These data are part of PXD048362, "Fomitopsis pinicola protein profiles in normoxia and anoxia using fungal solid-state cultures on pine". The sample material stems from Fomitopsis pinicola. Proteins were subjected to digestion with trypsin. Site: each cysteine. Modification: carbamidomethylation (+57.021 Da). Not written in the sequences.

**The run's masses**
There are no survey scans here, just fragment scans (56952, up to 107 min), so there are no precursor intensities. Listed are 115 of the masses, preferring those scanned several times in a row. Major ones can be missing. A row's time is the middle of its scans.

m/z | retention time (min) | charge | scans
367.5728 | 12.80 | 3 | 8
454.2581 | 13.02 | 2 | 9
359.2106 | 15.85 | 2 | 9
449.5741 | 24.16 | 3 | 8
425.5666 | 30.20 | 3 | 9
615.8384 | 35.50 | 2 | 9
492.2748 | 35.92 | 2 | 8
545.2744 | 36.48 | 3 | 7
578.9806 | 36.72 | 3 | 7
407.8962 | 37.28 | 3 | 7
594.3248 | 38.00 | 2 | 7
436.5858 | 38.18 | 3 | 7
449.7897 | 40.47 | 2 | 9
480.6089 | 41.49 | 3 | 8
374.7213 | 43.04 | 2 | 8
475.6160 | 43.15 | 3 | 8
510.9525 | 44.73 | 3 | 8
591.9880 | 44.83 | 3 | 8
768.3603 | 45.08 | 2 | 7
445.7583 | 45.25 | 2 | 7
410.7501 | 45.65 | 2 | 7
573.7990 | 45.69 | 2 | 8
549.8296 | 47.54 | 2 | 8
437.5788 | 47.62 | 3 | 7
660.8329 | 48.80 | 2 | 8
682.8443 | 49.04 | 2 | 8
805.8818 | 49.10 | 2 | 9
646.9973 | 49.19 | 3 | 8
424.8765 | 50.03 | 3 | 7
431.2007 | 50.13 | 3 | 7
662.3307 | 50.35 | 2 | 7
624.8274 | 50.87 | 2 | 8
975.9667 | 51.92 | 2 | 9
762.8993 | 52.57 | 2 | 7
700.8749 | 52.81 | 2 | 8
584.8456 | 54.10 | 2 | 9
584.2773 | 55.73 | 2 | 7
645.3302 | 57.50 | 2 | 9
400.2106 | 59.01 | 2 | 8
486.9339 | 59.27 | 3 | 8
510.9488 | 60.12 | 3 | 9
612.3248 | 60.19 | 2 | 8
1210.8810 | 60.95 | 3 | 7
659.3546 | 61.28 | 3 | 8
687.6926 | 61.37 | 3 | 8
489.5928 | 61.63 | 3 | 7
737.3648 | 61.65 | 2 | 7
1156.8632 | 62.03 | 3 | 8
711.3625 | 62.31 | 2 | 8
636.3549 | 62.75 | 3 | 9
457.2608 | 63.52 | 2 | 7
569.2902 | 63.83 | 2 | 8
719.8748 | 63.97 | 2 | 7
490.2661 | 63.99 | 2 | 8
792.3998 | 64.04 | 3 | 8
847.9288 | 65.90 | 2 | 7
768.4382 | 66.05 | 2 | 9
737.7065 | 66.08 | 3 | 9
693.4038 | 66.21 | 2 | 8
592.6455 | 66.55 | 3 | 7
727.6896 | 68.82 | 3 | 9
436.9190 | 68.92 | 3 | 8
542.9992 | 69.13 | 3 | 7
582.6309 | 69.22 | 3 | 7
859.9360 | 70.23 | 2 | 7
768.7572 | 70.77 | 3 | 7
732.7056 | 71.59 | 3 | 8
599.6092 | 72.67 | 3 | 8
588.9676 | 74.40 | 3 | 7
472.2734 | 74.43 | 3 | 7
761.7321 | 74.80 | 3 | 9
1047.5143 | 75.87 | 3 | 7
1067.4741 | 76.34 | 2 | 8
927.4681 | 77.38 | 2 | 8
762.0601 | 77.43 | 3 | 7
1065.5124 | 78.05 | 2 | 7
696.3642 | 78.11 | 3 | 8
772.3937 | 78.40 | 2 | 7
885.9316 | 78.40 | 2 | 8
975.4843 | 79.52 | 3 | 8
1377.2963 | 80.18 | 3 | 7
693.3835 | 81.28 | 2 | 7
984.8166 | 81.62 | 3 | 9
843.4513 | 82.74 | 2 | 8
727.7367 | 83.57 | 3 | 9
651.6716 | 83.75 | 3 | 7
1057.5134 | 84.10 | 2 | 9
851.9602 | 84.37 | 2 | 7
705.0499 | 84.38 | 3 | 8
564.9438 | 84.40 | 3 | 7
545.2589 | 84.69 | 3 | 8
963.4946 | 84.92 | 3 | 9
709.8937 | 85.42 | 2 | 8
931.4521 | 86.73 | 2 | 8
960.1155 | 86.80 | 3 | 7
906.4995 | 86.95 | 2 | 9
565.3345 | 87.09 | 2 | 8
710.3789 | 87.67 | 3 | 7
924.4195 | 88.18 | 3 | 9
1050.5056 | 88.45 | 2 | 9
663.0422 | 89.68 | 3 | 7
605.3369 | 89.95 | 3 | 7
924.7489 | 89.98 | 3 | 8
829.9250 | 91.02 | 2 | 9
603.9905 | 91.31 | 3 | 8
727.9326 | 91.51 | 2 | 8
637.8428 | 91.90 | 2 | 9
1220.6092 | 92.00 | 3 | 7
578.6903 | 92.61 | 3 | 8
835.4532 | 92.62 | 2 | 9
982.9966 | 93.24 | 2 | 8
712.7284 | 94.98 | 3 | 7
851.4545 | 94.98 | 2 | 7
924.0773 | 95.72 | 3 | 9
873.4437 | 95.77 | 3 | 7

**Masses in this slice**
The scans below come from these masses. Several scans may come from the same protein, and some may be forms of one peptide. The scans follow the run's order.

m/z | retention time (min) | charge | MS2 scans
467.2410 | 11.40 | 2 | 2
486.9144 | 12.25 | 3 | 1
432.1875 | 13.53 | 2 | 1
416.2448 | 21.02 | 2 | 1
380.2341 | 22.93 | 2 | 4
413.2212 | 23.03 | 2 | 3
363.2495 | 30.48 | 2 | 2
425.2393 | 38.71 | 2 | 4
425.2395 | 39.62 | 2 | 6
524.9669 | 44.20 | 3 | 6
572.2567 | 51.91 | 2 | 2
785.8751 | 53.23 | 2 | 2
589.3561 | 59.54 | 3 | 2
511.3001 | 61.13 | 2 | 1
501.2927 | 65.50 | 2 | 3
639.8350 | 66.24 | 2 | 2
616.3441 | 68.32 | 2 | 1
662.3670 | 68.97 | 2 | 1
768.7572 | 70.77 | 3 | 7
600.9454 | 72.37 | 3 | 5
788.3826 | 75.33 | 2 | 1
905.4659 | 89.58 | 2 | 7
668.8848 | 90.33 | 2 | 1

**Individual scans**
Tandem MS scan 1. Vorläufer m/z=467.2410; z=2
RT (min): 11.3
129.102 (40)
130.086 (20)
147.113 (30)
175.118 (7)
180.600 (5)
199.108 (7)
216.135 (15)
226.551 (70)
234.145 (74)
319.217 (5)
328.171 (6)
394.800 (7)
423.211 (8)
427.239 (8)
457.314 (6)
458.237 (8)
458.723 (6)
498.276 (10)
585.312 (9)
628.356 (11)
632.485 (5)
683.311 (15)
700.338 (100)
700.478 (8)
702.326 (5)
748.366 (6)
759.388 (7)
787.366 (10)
Peptide: RGNVASDSK
Probability correct: 0.99
Source protein: Elongation factor 1-alpha (FOMPIDRAFT_1021956, S8EGQ5, Fomitopsis schrenkii)
Fragment ions:
700.338 b7
234.145 y2
129.102 y1-18
147.113 y1
130.086 y1-17
216.135 y2-18
683.311 b7-17
498.276 b5
787.366 b8
585.312 b6
427.239 b4
458.237 p-18^2
458.723 p-17^2
328.171 b3

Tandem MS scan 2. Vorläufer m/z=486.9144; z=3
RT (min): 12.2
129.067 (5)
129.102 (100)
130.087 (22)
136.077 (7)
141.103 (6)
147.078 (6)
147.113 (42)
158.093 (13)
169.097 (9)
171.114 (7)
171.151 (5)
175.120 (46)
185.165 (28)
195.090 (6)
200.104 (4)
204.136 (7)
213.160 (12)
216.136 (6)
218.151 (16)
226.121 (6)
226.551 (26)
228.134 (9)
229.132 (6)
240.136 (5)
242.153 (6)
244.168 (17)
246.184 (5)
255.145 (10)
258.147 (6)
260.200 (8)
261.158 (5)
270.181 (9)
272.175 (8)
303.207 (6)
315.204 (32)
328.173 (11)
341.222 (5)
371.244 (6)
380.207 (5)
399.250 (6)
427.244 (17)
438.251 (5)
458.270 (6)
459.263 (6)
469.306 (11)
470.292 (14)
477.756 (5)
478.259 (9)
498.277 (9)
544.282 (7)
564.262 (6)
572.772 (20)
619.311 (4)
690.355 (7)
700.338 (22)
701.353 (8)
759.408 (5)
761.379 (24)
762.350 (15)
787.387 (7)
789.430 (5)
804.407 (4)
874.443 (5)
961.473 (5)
Relative to scan 1, the neutral mass is about 525.25 Da heavier. Recurring here: scan 1's b3, b4, b5, b7 and y1. Shifted by that mass: scan 1's y2 to 759.408 (y7 here).
Peptide: RGNVASDSKNDPAK
Probability correct: 0.99
Source protein: Elongation factor 1-alpha (FOMPIDRAFT_1021956, S8EGQ5, Fomitopsis schrenkii)
Fragment ions:
129.102 y1-18
147.113 y1
315.204 y3
130.087 y1-17
700.338 b7
572.772 b11^2
427.244 b4
218.151 y2
328.173 b3
498.277 b5
544.282 y5
399.250 a4
564.262 b11-17^2
258.147 internal-VAS
380.207 y7^2
240.136 internal-VAS-18
759.408 y7
961.473 y9
874.443 y8

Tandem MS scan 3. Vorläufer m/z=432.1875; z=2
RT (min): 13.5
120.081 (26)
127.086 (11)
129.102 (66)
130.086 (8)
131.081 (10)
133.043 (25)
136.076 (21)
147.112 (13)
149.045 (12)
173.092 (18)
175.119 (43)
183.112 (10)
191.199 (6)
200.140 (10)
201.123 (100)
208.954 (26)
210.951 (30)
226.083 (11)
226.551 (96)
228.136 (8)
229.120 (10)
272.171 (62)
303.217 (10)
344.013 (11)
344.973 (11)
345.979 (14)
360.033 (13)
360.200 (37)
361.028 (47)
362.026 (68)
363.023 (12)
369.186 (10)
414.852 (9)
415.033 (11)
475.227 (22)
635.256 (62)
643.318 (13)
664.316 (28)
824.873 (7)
Peptide: DLCDANR
Probability correct: 0.60
Source protein: Exportin-1/Importin-beta-like domain-containing protein (FOMPIDRAFT_1163505, S8E4K2, Fomitopsis schrenkii), if the peptide is right
Fragment ions:
201.123 a2
635.256 y5
175.119 y1
360.200 y3
133.043 Imm-C(cam)
475.227 y4
229.120 b2

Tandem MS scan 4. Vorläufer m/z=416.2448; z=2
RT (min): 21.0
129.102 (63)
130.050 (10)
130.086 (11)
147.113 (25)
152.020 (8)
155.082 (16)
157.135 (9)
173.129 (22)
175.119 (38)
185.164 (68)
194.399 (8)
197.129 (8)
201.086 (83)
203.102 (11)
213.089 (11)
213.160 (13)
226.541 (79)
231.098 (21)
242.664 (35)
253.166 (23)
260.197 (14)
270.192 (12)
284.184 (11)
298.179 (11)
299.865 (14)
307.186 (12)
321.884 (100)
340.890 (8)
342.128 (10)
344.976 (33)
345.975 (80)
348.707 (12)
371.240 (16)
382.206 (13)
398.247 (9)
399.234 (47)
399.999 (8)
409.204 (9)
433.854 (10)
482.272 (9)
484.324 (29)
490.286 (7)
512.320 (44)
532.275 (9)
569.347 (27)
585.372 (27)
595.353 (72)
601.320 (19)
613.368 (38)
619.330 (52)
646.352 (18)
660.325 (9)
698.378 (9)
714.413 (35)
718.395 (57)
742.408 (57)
Peptide: IVEETLK
Probability correct: 0.98
Source protein: Exportin-1/Importin-beta-like domain-containing protein (FOMPIDRAFT_1163505, S8E4K2, Fomitopsis schrenkii)
Fragment ions:
185.164 a2
129.102 y1-18
718.395 y6
619.330 y5
147.113 y1
601.320 y5-18
260.197 y2
213.160 b2
130.086 y1-17
490.286 y4

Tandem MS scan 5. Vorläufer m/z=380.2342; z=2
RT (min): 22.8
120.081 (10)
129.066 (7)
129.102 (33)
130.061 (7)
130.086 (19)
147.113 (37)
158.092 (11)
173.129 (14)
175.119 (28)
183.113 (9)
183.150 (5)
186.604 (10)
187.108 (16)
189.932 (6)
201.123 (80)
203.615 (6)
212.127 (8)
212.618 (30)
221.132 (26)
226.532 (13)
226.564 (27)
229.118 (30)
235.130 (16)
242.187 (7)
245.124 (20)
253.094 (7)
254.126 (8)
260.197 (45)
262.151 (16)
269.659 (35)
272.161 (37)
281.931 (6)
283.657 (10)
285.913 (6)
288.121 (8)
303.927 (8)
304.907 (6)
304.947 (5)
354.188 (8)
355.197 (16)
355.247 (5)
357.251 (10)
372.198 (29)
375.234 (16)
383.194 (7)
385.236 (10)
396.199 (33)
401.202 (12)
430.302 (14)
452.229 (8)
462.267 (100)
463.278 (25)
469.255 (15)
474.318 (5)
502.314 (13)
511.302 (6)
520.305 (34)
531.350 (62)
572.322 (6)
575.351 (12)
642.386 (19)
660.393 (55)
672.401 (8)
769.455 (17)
Peptide: VETGIIK
Probability correct: 0.85
Source protein: Elongation factor 1-alpha (FOMPIDRAFT_1021956, S8EGQ5, Fomitopsis schrenkii)
Fragment ions:
201.123 a2
531.350 y5
660.393 y6
260.197 y2
147.113 y1
272.161 internal-TGI
129.102 y1-18
229.118 b2
130.086 y1-17
642.386 y6-18
430.302 y4
401.202 internal-ETGI
288.121 internal-ETG
242.187 y2-18
Probable second peptide in the scan: TNRPPISLSR/3 at m/z 380.89, with y1 175.119, y2 262.151, b3 372.198, y3 375.234, y4 462.267, b4 469.255, y5 575.351, y6 672.401, y7 769.455

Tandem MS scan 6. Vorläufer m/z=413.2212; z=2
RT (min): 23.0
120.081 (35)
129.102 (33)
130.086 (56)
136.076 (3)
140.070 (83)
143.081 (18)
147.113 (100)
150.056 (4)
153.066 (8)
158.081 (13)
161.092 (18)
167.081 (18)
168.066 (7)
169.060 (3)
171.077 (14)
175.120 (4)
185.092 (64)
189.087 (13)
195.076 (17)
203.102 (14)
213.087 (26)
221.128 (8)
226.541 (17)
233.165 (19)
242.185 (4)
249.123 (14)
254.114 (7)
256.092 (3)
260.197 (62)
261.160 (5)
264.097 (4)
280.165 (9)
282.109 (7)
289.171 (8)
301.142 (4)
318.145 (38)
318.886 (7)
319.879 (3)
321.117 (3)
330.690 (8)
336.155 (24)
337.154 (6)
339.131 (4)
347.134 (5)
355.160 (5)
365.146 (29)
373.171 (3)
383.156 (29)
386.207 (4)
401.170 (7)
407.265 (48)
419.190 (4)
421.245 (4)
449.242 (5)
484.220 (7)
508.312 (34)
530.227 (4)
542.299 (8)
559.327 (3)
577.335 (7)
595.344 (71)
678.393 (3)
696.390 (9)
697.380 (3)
Peptide: ETSTFIK
Probability correct: 0.99
Source protein: Elongation factor 1-alpha (FOMPIDRAFT_1021956, S8EGQ5, Fomitopsis schrenkii)
Fragment ions:
147.113 y1
595.344 y5
260.197 y2
130.086 y1-17
407.265 y3
318.145 internal-STF-18
120.081 Imm-F
508.312 y4
129.102 y1-18
213.087 b2-18
336.155 internal-STF
233.165 internal-FI-28
161.092 internal-TS-28
249.123 internal-TF
171.077 internal-TS-18
203.102 a2
189.087 internal-TS
696.390 y6
221.128 internal-TF-28
289.171 y5-18^2
401.170 b4-18
577.335 y5-18
261.160 internal-FI
449.242 internal-STFI
242.185 y2-18

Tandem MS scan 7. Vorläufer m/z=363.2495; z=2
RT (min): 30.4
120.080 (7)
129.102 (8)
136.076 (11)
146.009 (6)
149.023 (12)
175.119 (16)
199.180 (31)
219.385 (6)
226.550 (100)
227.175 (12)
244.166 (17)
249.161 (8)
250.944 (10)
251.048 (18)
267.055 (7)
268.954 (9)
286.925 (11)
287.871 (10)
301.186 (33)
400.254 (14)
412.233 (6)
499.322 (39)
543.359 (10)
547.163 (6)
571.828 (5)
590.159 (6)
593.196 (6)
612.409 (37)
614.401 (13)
Peptide: ILVVGPK
Probability correct: 0.95
Source protein: Mitochondrial carrier protein (FOMPIDRAFT_1025127, S8E1H9, Fomitopsis schrenkii)
Fragment ions:
499.322 y5
612.409 y6
301.186 y3
199.180 a2
244.166 y2
400.254 y4
227.175 b2
129.102 y1-18

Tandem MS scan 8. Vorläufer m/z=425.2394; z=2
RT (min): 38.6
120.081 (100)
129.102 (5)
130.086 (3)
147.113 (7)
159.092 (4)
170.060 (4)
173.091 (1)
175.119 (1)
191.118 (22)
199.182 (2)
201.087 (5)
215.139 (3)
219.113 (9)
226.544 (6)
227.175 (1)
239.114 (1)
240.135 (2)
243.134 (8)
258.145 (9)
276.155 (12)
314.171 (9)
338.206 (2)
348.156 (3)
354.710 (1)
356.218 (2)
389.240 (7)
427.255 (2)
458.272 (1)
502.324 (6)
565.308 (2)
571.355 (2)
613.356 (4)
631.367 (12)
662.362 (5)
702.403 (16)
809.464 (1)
Peptide: FAELIEK
Probability correct: 0.95
Source protein: Elongation factor 1-alpha (FOMPIDRAFT_1021956, S8EGQ5, Fomitopsis schrenkii)
Fragment ions:
120.081 Imm-F
191.118 a2
702.403 y6
276.155 y2
631.367 y5
258.145 y2-18
314.171 internal-AEL
219.113 b2
243.134 internal-EL
147.113 y1
389.240 y3
502.324 y4
201.087 internal-AE
129.102 y1-18
613.356 y5-18
130.086 y1-17
348.156 b3
215.139 internal-EL-28
199.182 internal-LI-28
427.255 internal-AELI
338.206 internal-ELI-18
356.218 internal-ELI
227.175 internal-LI
173.091 internal-AE-28

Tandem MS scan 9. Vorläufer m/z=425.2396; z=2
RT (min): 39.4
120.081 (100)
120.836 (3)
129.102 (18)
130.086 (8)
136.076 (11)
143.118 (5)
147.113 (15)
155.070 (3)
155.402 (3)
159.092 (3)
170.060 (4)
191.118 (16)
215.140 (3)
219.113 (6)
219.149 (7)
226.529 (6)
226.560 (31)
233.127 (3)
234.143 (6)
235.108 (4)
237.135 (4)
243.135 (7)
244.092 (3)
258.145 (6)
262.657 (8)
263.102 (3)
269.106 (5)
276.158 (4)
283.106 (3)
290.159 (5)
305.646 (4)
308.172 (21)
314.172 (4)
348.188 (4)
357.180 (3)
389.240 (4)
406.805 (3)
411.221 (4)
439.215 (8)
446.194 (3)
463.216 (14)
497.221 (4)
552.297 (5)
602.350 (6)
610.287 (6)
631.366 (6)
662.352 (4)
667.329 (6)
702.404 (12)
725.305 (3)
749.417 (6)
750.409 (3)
Same precursor as scan 8. Recurring here: that scan's b2, y1, y2, y3, y5 and y6.
Peptide: FAELIEK
Probability correct: 0.75
Source protein: Elongation factor 1-alpha (FOMPIDRAFT_1021956, S8EGQ5, Fomitopsis schrenkii), if the peptide is right
Fragment ions:
120.081 Imm-F
129.102 y1-18
191.118 a2
147.113 y1
702.404 y6
130.086 y1-17
243.135 internal-EL
219.113 b2
631.366 y5
258.145 y2-18
314.172 internal-AEL
389.240 y3
276.158 y2
215.140 internal-EL-28
Probable second peptide in the scan: AVHMLDFDNSK/3 at m/z 426.20, with y2 234.143, b3 308.172, y3 348.188, b4 439.215, y4 463.216, b5 552.297, y5 610.287, b6 667.329

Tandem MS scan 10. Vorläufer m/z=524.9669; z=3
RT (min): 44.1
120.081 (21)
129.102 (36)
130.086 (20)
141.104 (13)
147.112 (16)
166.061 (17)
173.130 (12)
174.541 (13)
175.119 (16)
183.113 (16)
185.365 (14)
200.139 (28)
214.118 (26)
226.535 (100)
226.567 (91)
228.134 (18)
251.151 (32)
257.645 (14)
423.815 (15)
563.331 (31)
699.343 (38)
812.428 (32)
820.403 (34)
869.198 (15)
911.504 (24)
Peptide: LHVNVVVIGHVDSGK
Probability correct: 0.90
Source protein: Elongation factor 1-alpha (FOMPIDRAFT_1021956, S8EGQ5, Fomitopsis schrenkii)
Fragment ions:
699.343 y7
129.102 y1-18
251.151 b2
812.428 y8
563.331 b5
911.504 y9
130.086 y1-17
147.112 y1

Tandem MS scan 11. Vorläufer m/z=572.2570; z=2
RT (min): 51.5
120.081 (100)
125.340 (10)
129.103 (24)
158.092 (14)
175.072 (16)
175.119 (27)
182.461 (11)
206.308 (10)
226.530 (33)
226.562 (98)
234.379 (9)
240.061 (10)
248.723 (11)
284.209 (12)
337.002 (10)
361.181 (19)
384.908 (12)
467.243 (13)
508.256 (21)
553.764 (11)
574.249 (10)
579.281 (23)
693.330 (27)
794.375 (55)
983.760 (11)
Peptide: DSFTNAFGER
Probability correct: 0.99
Source protein: Mitochondrial carrier protein (FOMPIDRAFT_1025127, S8E1H9, Fomitopsis schrenkii)
Fragment ions:
120.081 Imm-F
794.375 y7
693.330 y6
175.119 y1
579.281 y5
508.256 y4
361.181 y3
175.072 a2
158.092 y1-17

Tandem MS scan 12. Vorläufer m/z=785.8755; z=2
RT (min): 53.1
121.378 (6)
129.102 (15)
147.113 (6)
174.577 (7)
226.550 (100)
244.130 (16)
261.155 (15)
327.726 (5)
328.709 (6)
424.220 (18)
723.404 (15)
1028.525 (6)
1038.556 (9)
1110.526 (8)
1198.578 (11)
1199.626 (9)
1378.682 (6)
Peptide: SGVECDSISIVYNK
Probability correct: 0.99
Source protein: ATP synthase subunit gamma, mitochondrial (FOMPIDRAFT_1022554, S8FYH9, Fomitopsis schrenkii)
Fragment ions:
424.220 y3
244.130 b3
261.155 y2
723.404 y6
129.102 y1-18
1198.578 y10
1038.556 y9
147.113 y1

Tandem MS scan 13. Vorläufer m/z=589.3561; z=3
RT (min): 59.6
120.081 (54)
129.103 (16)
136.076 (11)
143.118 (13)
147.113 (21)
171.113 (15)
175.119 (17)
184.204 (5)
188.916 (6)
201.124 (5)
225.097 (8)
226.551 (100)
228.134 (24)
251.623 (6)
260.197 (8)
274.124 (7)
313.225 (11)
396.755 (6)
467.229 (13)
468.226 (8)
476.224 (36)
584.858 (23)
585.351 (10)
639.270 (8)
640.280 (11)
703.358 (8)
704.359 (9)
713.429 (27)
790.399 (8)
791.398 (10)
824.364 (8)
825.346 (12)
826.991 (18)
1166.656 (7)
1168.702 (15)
Peptide: IGGIGTVPVGRVETGIIK
Probability correct: 0.90
Source protein: Elongation factor 1-alpha (FOMPIDRAFT_1021956, S8EGQ5, Fomitopsis schrenkii)
Fragment ions:
713.429 y14^2
228.134 b3
584.858 y11^2
147.113 y1
826.991 y17^2
129.103 y1-18
171.113 b2
1168.702 y11
143.118 a2
260.197 y2

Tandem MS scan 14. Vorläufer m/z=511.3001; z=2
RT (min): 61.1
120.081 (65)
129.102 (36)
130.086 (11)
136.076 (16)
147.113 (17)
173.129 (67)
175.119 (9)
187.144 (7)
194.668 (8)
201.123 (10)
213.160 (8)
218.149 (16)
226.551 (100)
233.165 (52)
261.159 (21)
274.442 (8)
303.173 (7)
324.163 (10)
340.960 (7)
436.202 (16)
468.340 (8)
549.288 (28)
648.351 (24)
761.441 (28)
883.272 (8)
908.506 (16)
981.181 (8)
Peptide: LFIVISSDK
Probability correct: 0.99
Source protein: ATP synthase subunit gamma, mitochondrial (FOMPIDRAFT_1022554, S8FYH9, Fomitopsis schrenkii)
Fragment ions:
173.129 internal-IS-28
120.081 Imm-F
233.165 a2
129.102 y1-18
549.288 y5
761.441 y7
648.351 y6
261.159 b2
147.113 y1
908.506 y8
436.202 y4
130.086 y1-17
201.123 internal-IS
213.160 internal-IV

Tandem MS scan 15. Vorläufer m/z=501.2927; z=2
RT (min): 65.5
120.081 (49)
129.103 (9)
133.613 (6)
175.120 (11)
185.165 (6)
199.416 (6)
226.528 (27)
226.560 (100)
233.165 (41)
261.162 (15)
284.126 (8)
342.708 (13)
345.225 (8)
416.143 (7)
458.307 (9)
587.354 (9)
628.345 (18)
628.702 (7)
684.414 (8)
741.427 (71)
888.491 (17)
Peptide: IFGPEILGR
Probability correct: 0.99
Source protein: Exportin-1/Importin-beta-like domain-containing protein (FOMPIDRAFT_1163505, S8E4K2, Fomitopsis schrenkii)
Fragment ions:
741.427 y7
120.081 Imm-F
233.165 a2
888.491 y8
261.162 b2
342.708 y6^2
175.120 y1
458.307 y4
587.354 y5
345.225 y3
684.414 y6
284.126 internal-GPE

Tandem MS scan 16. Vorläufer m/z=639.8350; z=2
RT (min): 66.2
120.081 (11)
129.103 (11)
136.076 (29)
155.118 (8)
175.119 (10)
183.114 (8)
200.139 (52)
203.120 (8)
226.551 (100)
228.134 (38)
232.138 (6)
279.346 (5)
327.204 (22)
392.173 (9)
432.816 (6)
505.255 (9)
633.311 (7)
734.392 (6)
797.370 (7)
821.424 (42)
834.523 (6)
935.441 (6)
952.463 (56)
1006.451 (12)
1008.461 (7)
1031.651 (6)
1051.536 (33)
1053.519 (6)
Peptide: NLVMSFNQIGR
Probability correct: 0.99
Source protein: ATP synthase subunit gamma, mitochondrial (FOMPIDRAFT_1022554, S8FYH9, Fomitopsis schrenkii)
Fragment ions:
952.463 y8
200.139 a2
821.424 y7
228.134 b2
1051.536 y9
327.204 b3
120.081 Imm-F
175.119 y1
232.138 y2
935.441 y8-17
734.392 y6
Probable second peptide in the scan: AYREEIDELYQLGCR/3 at m/z 638.97, with y3 392.173, y4 505.255, y5 633.311, b8 1006.451

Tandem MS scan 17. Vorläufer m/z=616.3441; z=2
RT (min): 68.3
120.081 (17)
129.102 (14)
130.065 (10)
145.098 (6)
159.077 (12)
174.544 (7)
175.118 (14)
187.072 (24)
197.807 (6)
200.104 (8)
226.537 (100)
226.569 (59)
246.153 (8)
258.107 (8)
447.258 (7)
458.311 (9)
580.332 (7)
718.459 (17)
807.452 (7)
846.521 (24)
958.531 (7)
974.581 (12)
Peptide: DAAQQFILVAR
Probability correct: 0.99
Source protein: Exportin-1/Importin-beta-like domain-containing protein (FOMPIDRAFT_1163505, S8E4K2, Fomitopsis schrenkii)
Fragment ions:
187.072 b2
846.521 y7
120.081 Imm-F
718.459 y6
175.118 y1
974.581 y8
159.077 a2
458.311 y4
258.107 b3
246.153 y2

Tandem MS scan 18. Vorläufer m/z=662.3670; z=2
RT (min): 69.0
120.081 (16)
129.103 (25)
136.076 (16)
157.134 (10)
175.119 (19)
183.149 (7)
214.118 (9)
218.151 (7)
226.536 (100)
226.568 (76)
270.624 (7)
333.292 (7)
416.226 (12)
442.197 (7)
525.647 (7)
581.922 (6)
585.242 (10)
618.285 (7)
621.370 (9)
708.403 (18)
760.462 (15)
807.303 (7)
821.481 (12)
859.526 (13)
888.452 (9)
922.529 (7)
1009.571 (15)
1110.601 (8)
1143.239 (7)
Peptide: VNTSTLSSVIFR
Probability correct: 0.99
Source protein: Mitochondrial carrier protein (FOMPIDRAFT_1025127, S8E1H9, Fomitopsis schrenkii)
Fragment ions:
175.119 y1
708.403 y6
120.081 Imm-F
1009.571 y9
821.481 y7
214.118 b2
621.370 y5
1110.601 y10
922.529 y8

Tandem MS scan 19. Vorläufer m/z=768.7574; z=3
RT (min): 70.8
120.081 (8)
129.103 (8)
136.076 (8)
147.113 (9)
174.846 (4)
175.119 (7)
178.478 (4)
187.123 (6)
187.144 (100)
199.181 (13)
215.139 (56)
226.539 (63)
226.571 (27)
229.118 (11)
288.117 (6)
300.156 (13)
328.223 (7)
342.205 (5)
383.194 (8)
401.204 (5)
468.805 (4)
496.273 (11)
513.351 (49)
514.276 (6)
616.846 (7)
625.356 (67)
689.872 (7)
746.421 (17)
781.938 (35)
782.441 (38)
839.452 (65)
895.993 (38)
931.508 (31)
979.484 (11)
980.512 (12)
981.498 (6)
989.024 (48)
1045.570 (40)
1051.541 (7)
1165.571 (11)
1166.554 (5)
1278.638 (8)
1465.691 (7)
Peptide: TLLDAIDAIEPPSRPSDKPLR
Probability correct: 0.99
Source protein: Elongation factor 1-alpha (FOMPIDRAFT_1021956, S8EGQ5, Fomitopsis schrenkii)
Fragment ions:
187.144 a2
625.356 y11^2
839.452 y15^2
215.139 b2
513.351 y4
989.024 y18^2
1045.570 y19^2
895.993 y16^2
782.441 y14^2 isotope
781.938 y14^2
931.508 y17^2
746.421 y13^2
300.156 internal-LDA
980.512 y18-17^2
229.118 internal-LD
496.273 b5-18
328.223 b3
616.846 y11-17^2
175.119 y1
689.872 y12^2
342.205 internal-LLD

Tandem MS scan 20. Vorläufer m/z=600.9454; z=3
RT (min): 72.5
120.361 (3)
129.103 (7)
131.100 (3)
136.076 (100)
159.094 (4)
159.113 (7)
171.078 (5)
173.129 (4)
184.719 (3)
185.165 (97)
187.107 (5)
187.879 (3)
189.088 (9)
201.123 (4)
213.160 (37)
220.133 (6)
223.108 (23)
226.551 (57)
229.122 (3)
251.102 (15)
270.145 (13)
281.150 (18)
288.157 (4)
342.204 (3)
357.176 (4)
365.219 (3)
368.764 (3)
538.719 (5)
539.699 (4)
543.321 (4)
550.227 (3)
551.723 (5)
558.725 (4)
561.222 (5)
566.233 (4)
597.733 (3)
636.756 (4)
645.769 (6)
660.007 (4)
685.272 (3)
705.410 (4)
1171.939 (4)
Peptide: none found

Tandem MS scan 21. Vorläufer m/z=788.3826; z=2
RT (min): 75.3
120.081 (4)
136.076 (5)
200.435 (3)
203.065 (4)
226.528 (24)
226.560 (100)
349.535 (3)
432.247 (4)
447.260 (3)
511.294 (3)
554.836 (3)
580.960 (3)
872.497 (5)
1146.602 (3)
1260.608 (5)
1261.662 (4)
Peptide: DSIDADSPIMVIGDK
Probability correct: 0.90
Source protein: ATP synthase subunit gamma, mitochondrial (FOMPIDRAFT_1022554, S8FYH9, Fomitopsis schrenkii)
Fragment ions:
1260.608 y12
872.497 y8
203.065 b2
432.247 y4

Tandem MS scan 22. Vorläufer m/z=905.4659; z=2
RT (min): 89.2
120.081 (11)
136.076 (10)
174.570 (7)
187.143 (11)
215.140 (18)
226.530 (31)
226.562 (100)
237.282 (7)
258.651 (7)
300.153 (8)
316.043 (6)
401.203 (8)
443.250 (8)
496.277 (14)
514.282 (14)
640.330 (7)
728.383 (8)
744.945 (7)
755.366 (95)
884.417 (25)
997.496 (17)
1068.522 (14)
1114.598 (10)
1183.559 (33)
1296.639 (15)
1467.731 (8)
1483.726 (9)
Peptide: TLLDAIDAIEPPSRPSD
Probability correct: 0.99
Source protein: Elongation factor 1-alpha (FOMPIDRAFT_1021956, S8EGQ5, Fomitopsis schrenkii)
Fragment ions:
755.366 y7
1183.559 y11
884.417 y8
215.140 b2
997.496 y9
1296.639 y12
496.277 b5-18
514.282 b5
1068.522 y10
187.143 a2
300.153 internal-LDA
443.250 b4

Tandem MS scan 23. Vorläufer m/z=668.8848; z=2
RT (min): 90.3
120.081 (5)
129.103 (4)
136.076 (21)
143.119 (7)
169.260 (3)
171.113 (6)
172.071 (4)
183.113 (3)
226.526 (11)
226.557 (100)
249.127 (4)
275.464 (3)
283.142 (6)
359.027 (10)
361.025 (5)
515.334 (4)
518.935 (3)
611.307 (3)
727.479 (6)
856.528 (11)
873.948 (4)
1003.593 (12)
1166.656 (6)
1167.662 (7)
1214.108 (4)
Peptide: AVYFELVQVLR
Probability correct: 0.99
Source protein: Exportin-1/Importin-beta-like domain-containing protein (FOMPIDRAFT_1163505, S8E4K2, Fomitopsis schrenkii)
Fragment ions:
136.076 Imm-Y
1003.593 y8
856.528 y7
143.119 a2
1167.662 y9 isotope
727.479 y6
171.113 b2
1166.656 y9
120.081 Imm-F
515.334 y4

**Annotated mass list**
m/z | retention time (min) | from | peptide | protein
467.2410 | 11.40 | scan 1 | RGNVASDSK | Elongation factor 1-alpha (S8EGQ5)
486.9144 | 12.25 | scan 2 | RGNVASDSKNDPAK | Elongation factor 1-alpha (S8EGQ5)
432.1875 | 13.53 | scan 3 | DLCDANR (uncertain) | Exportin-1/Importin-beta-like domain-containing protein (S8E4K2), if the peptide is right
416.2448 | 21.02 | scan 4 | IVEETLK | Exportin-1/Importin-beta-like domain-containing protein (S8E4K2)
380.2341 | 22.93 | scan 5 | VETGIIK | Elongation factor 1-alpha (S8EGQ5)
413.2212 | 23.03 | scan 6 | ETSTFIK | Elongation factor 1-alpha (S8EGQ5)
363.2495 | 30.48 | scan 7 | ILVVGPK | Mitochondrial carrier protein (S8E1H9)
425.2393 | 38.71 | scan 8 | FAELIEK | Elongation factor 1-alpha (S8EGQ5)
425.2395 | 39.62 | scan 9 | FAELIEK (uncertain) | Elongation factor 1-alpha (S8EGQ5), if the peptide is right
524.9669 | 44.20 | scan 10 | LHVNVVVIGHVDSGK | Elongation factor 1-alpha (S8EGQ5)
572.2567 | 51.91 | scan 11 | DSFTNAFGER | Mitochondrial carrier protein (S8E1H9)
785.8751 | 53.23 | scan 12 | SGVECDSISIVYNK | ATP synthase subunit gamma, mitochondrial (S8FYH9)
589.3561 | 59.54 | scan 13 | IGGIGTVPVGRVETGIIK | Elongation factor 1-alpha (S8EGQ5)
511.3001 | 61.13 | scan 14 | LFIVISSDK | ATP synthase subunit gamma, mitochondrial (S8FYH9)
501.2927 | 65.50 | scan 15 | IFGPEILGR | Exportin-1/Importin-beta-like domain-containing protein (S8E4K2)
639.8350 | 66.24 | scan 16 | NLVMSFNQIGR | ATP synthase subunit gamma, mitochondrial (S8FYH9)
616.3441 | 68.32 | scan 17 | DAAQQFILVAR | Exportin-1/Importin-beta-like domain-containing protein (S8E4K2)
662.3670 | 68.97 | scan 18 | VNTSTLSSVIFR | Mitochondrial carrier protein (S8E1H9)
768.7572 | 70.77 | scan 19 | TLLDAIDAIEPPSRPSDKPLR | Elongation factor 1-alpha (S8EGQ5)
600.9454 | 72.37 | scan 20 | unknown | -
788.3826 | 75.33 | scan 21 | DSIDADSPIMVIGDK | ATP synthase subunit gamma, mitochondrial (S8FYH9)
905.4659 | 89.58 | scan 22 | TLLDAIDAIEPPSRPSD | Elongation factor 1-alpha (S8EGQ5)
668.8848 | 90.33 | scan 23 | AVYFELVQVLR | Exportin-1/Importin-beta-like domain-containing protein (S8E4K2)

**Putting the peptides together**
- Scans 1, 2, 5, 6, 8, 10, 13, 19 and 22: 9 peptides of Elongation factor 1-alpha (FOMPIDRAFT_1021956, S8EGQ5, Fomitopsis schrenkii). These scans cover residues 6-20, 171-177, 225-245, 254-271, 320-333 and 370-376 of its 460 residues. Scan 9 may belong here too.
- Scans 4, 15, 17 and 23: 4 peptides of Exportin-1/Importin-beta-like domain-containing protein (FOMPIDRAFT_1163505, S8E4K2, Fomitopsis schrenkii). These scans cover residues 297-303, 436-446, 539-547 and 1025-1035 of its 1049 residues. Scan 3 may belong here too.
- Scans 7, 11 and 18: 3 peptides of Mitochondrial carrier protein (FOMPIDRAFT_1025127, S8E1H9, Fomitopsis schrenkii). These scans cover residues 48-59, 108-117 and 274-280 of its 299 residues.
- Scans 12, 14, 16 and 21: 4 peptides of ATP synthase subunit gamma, mitochondrial (FOMPIDRAFT_1022554, S8FYH9, Fomitopsis schrenkii). These scans cover residues 91-99, 122-136, 148-158 and 176-189 of its 296 residues.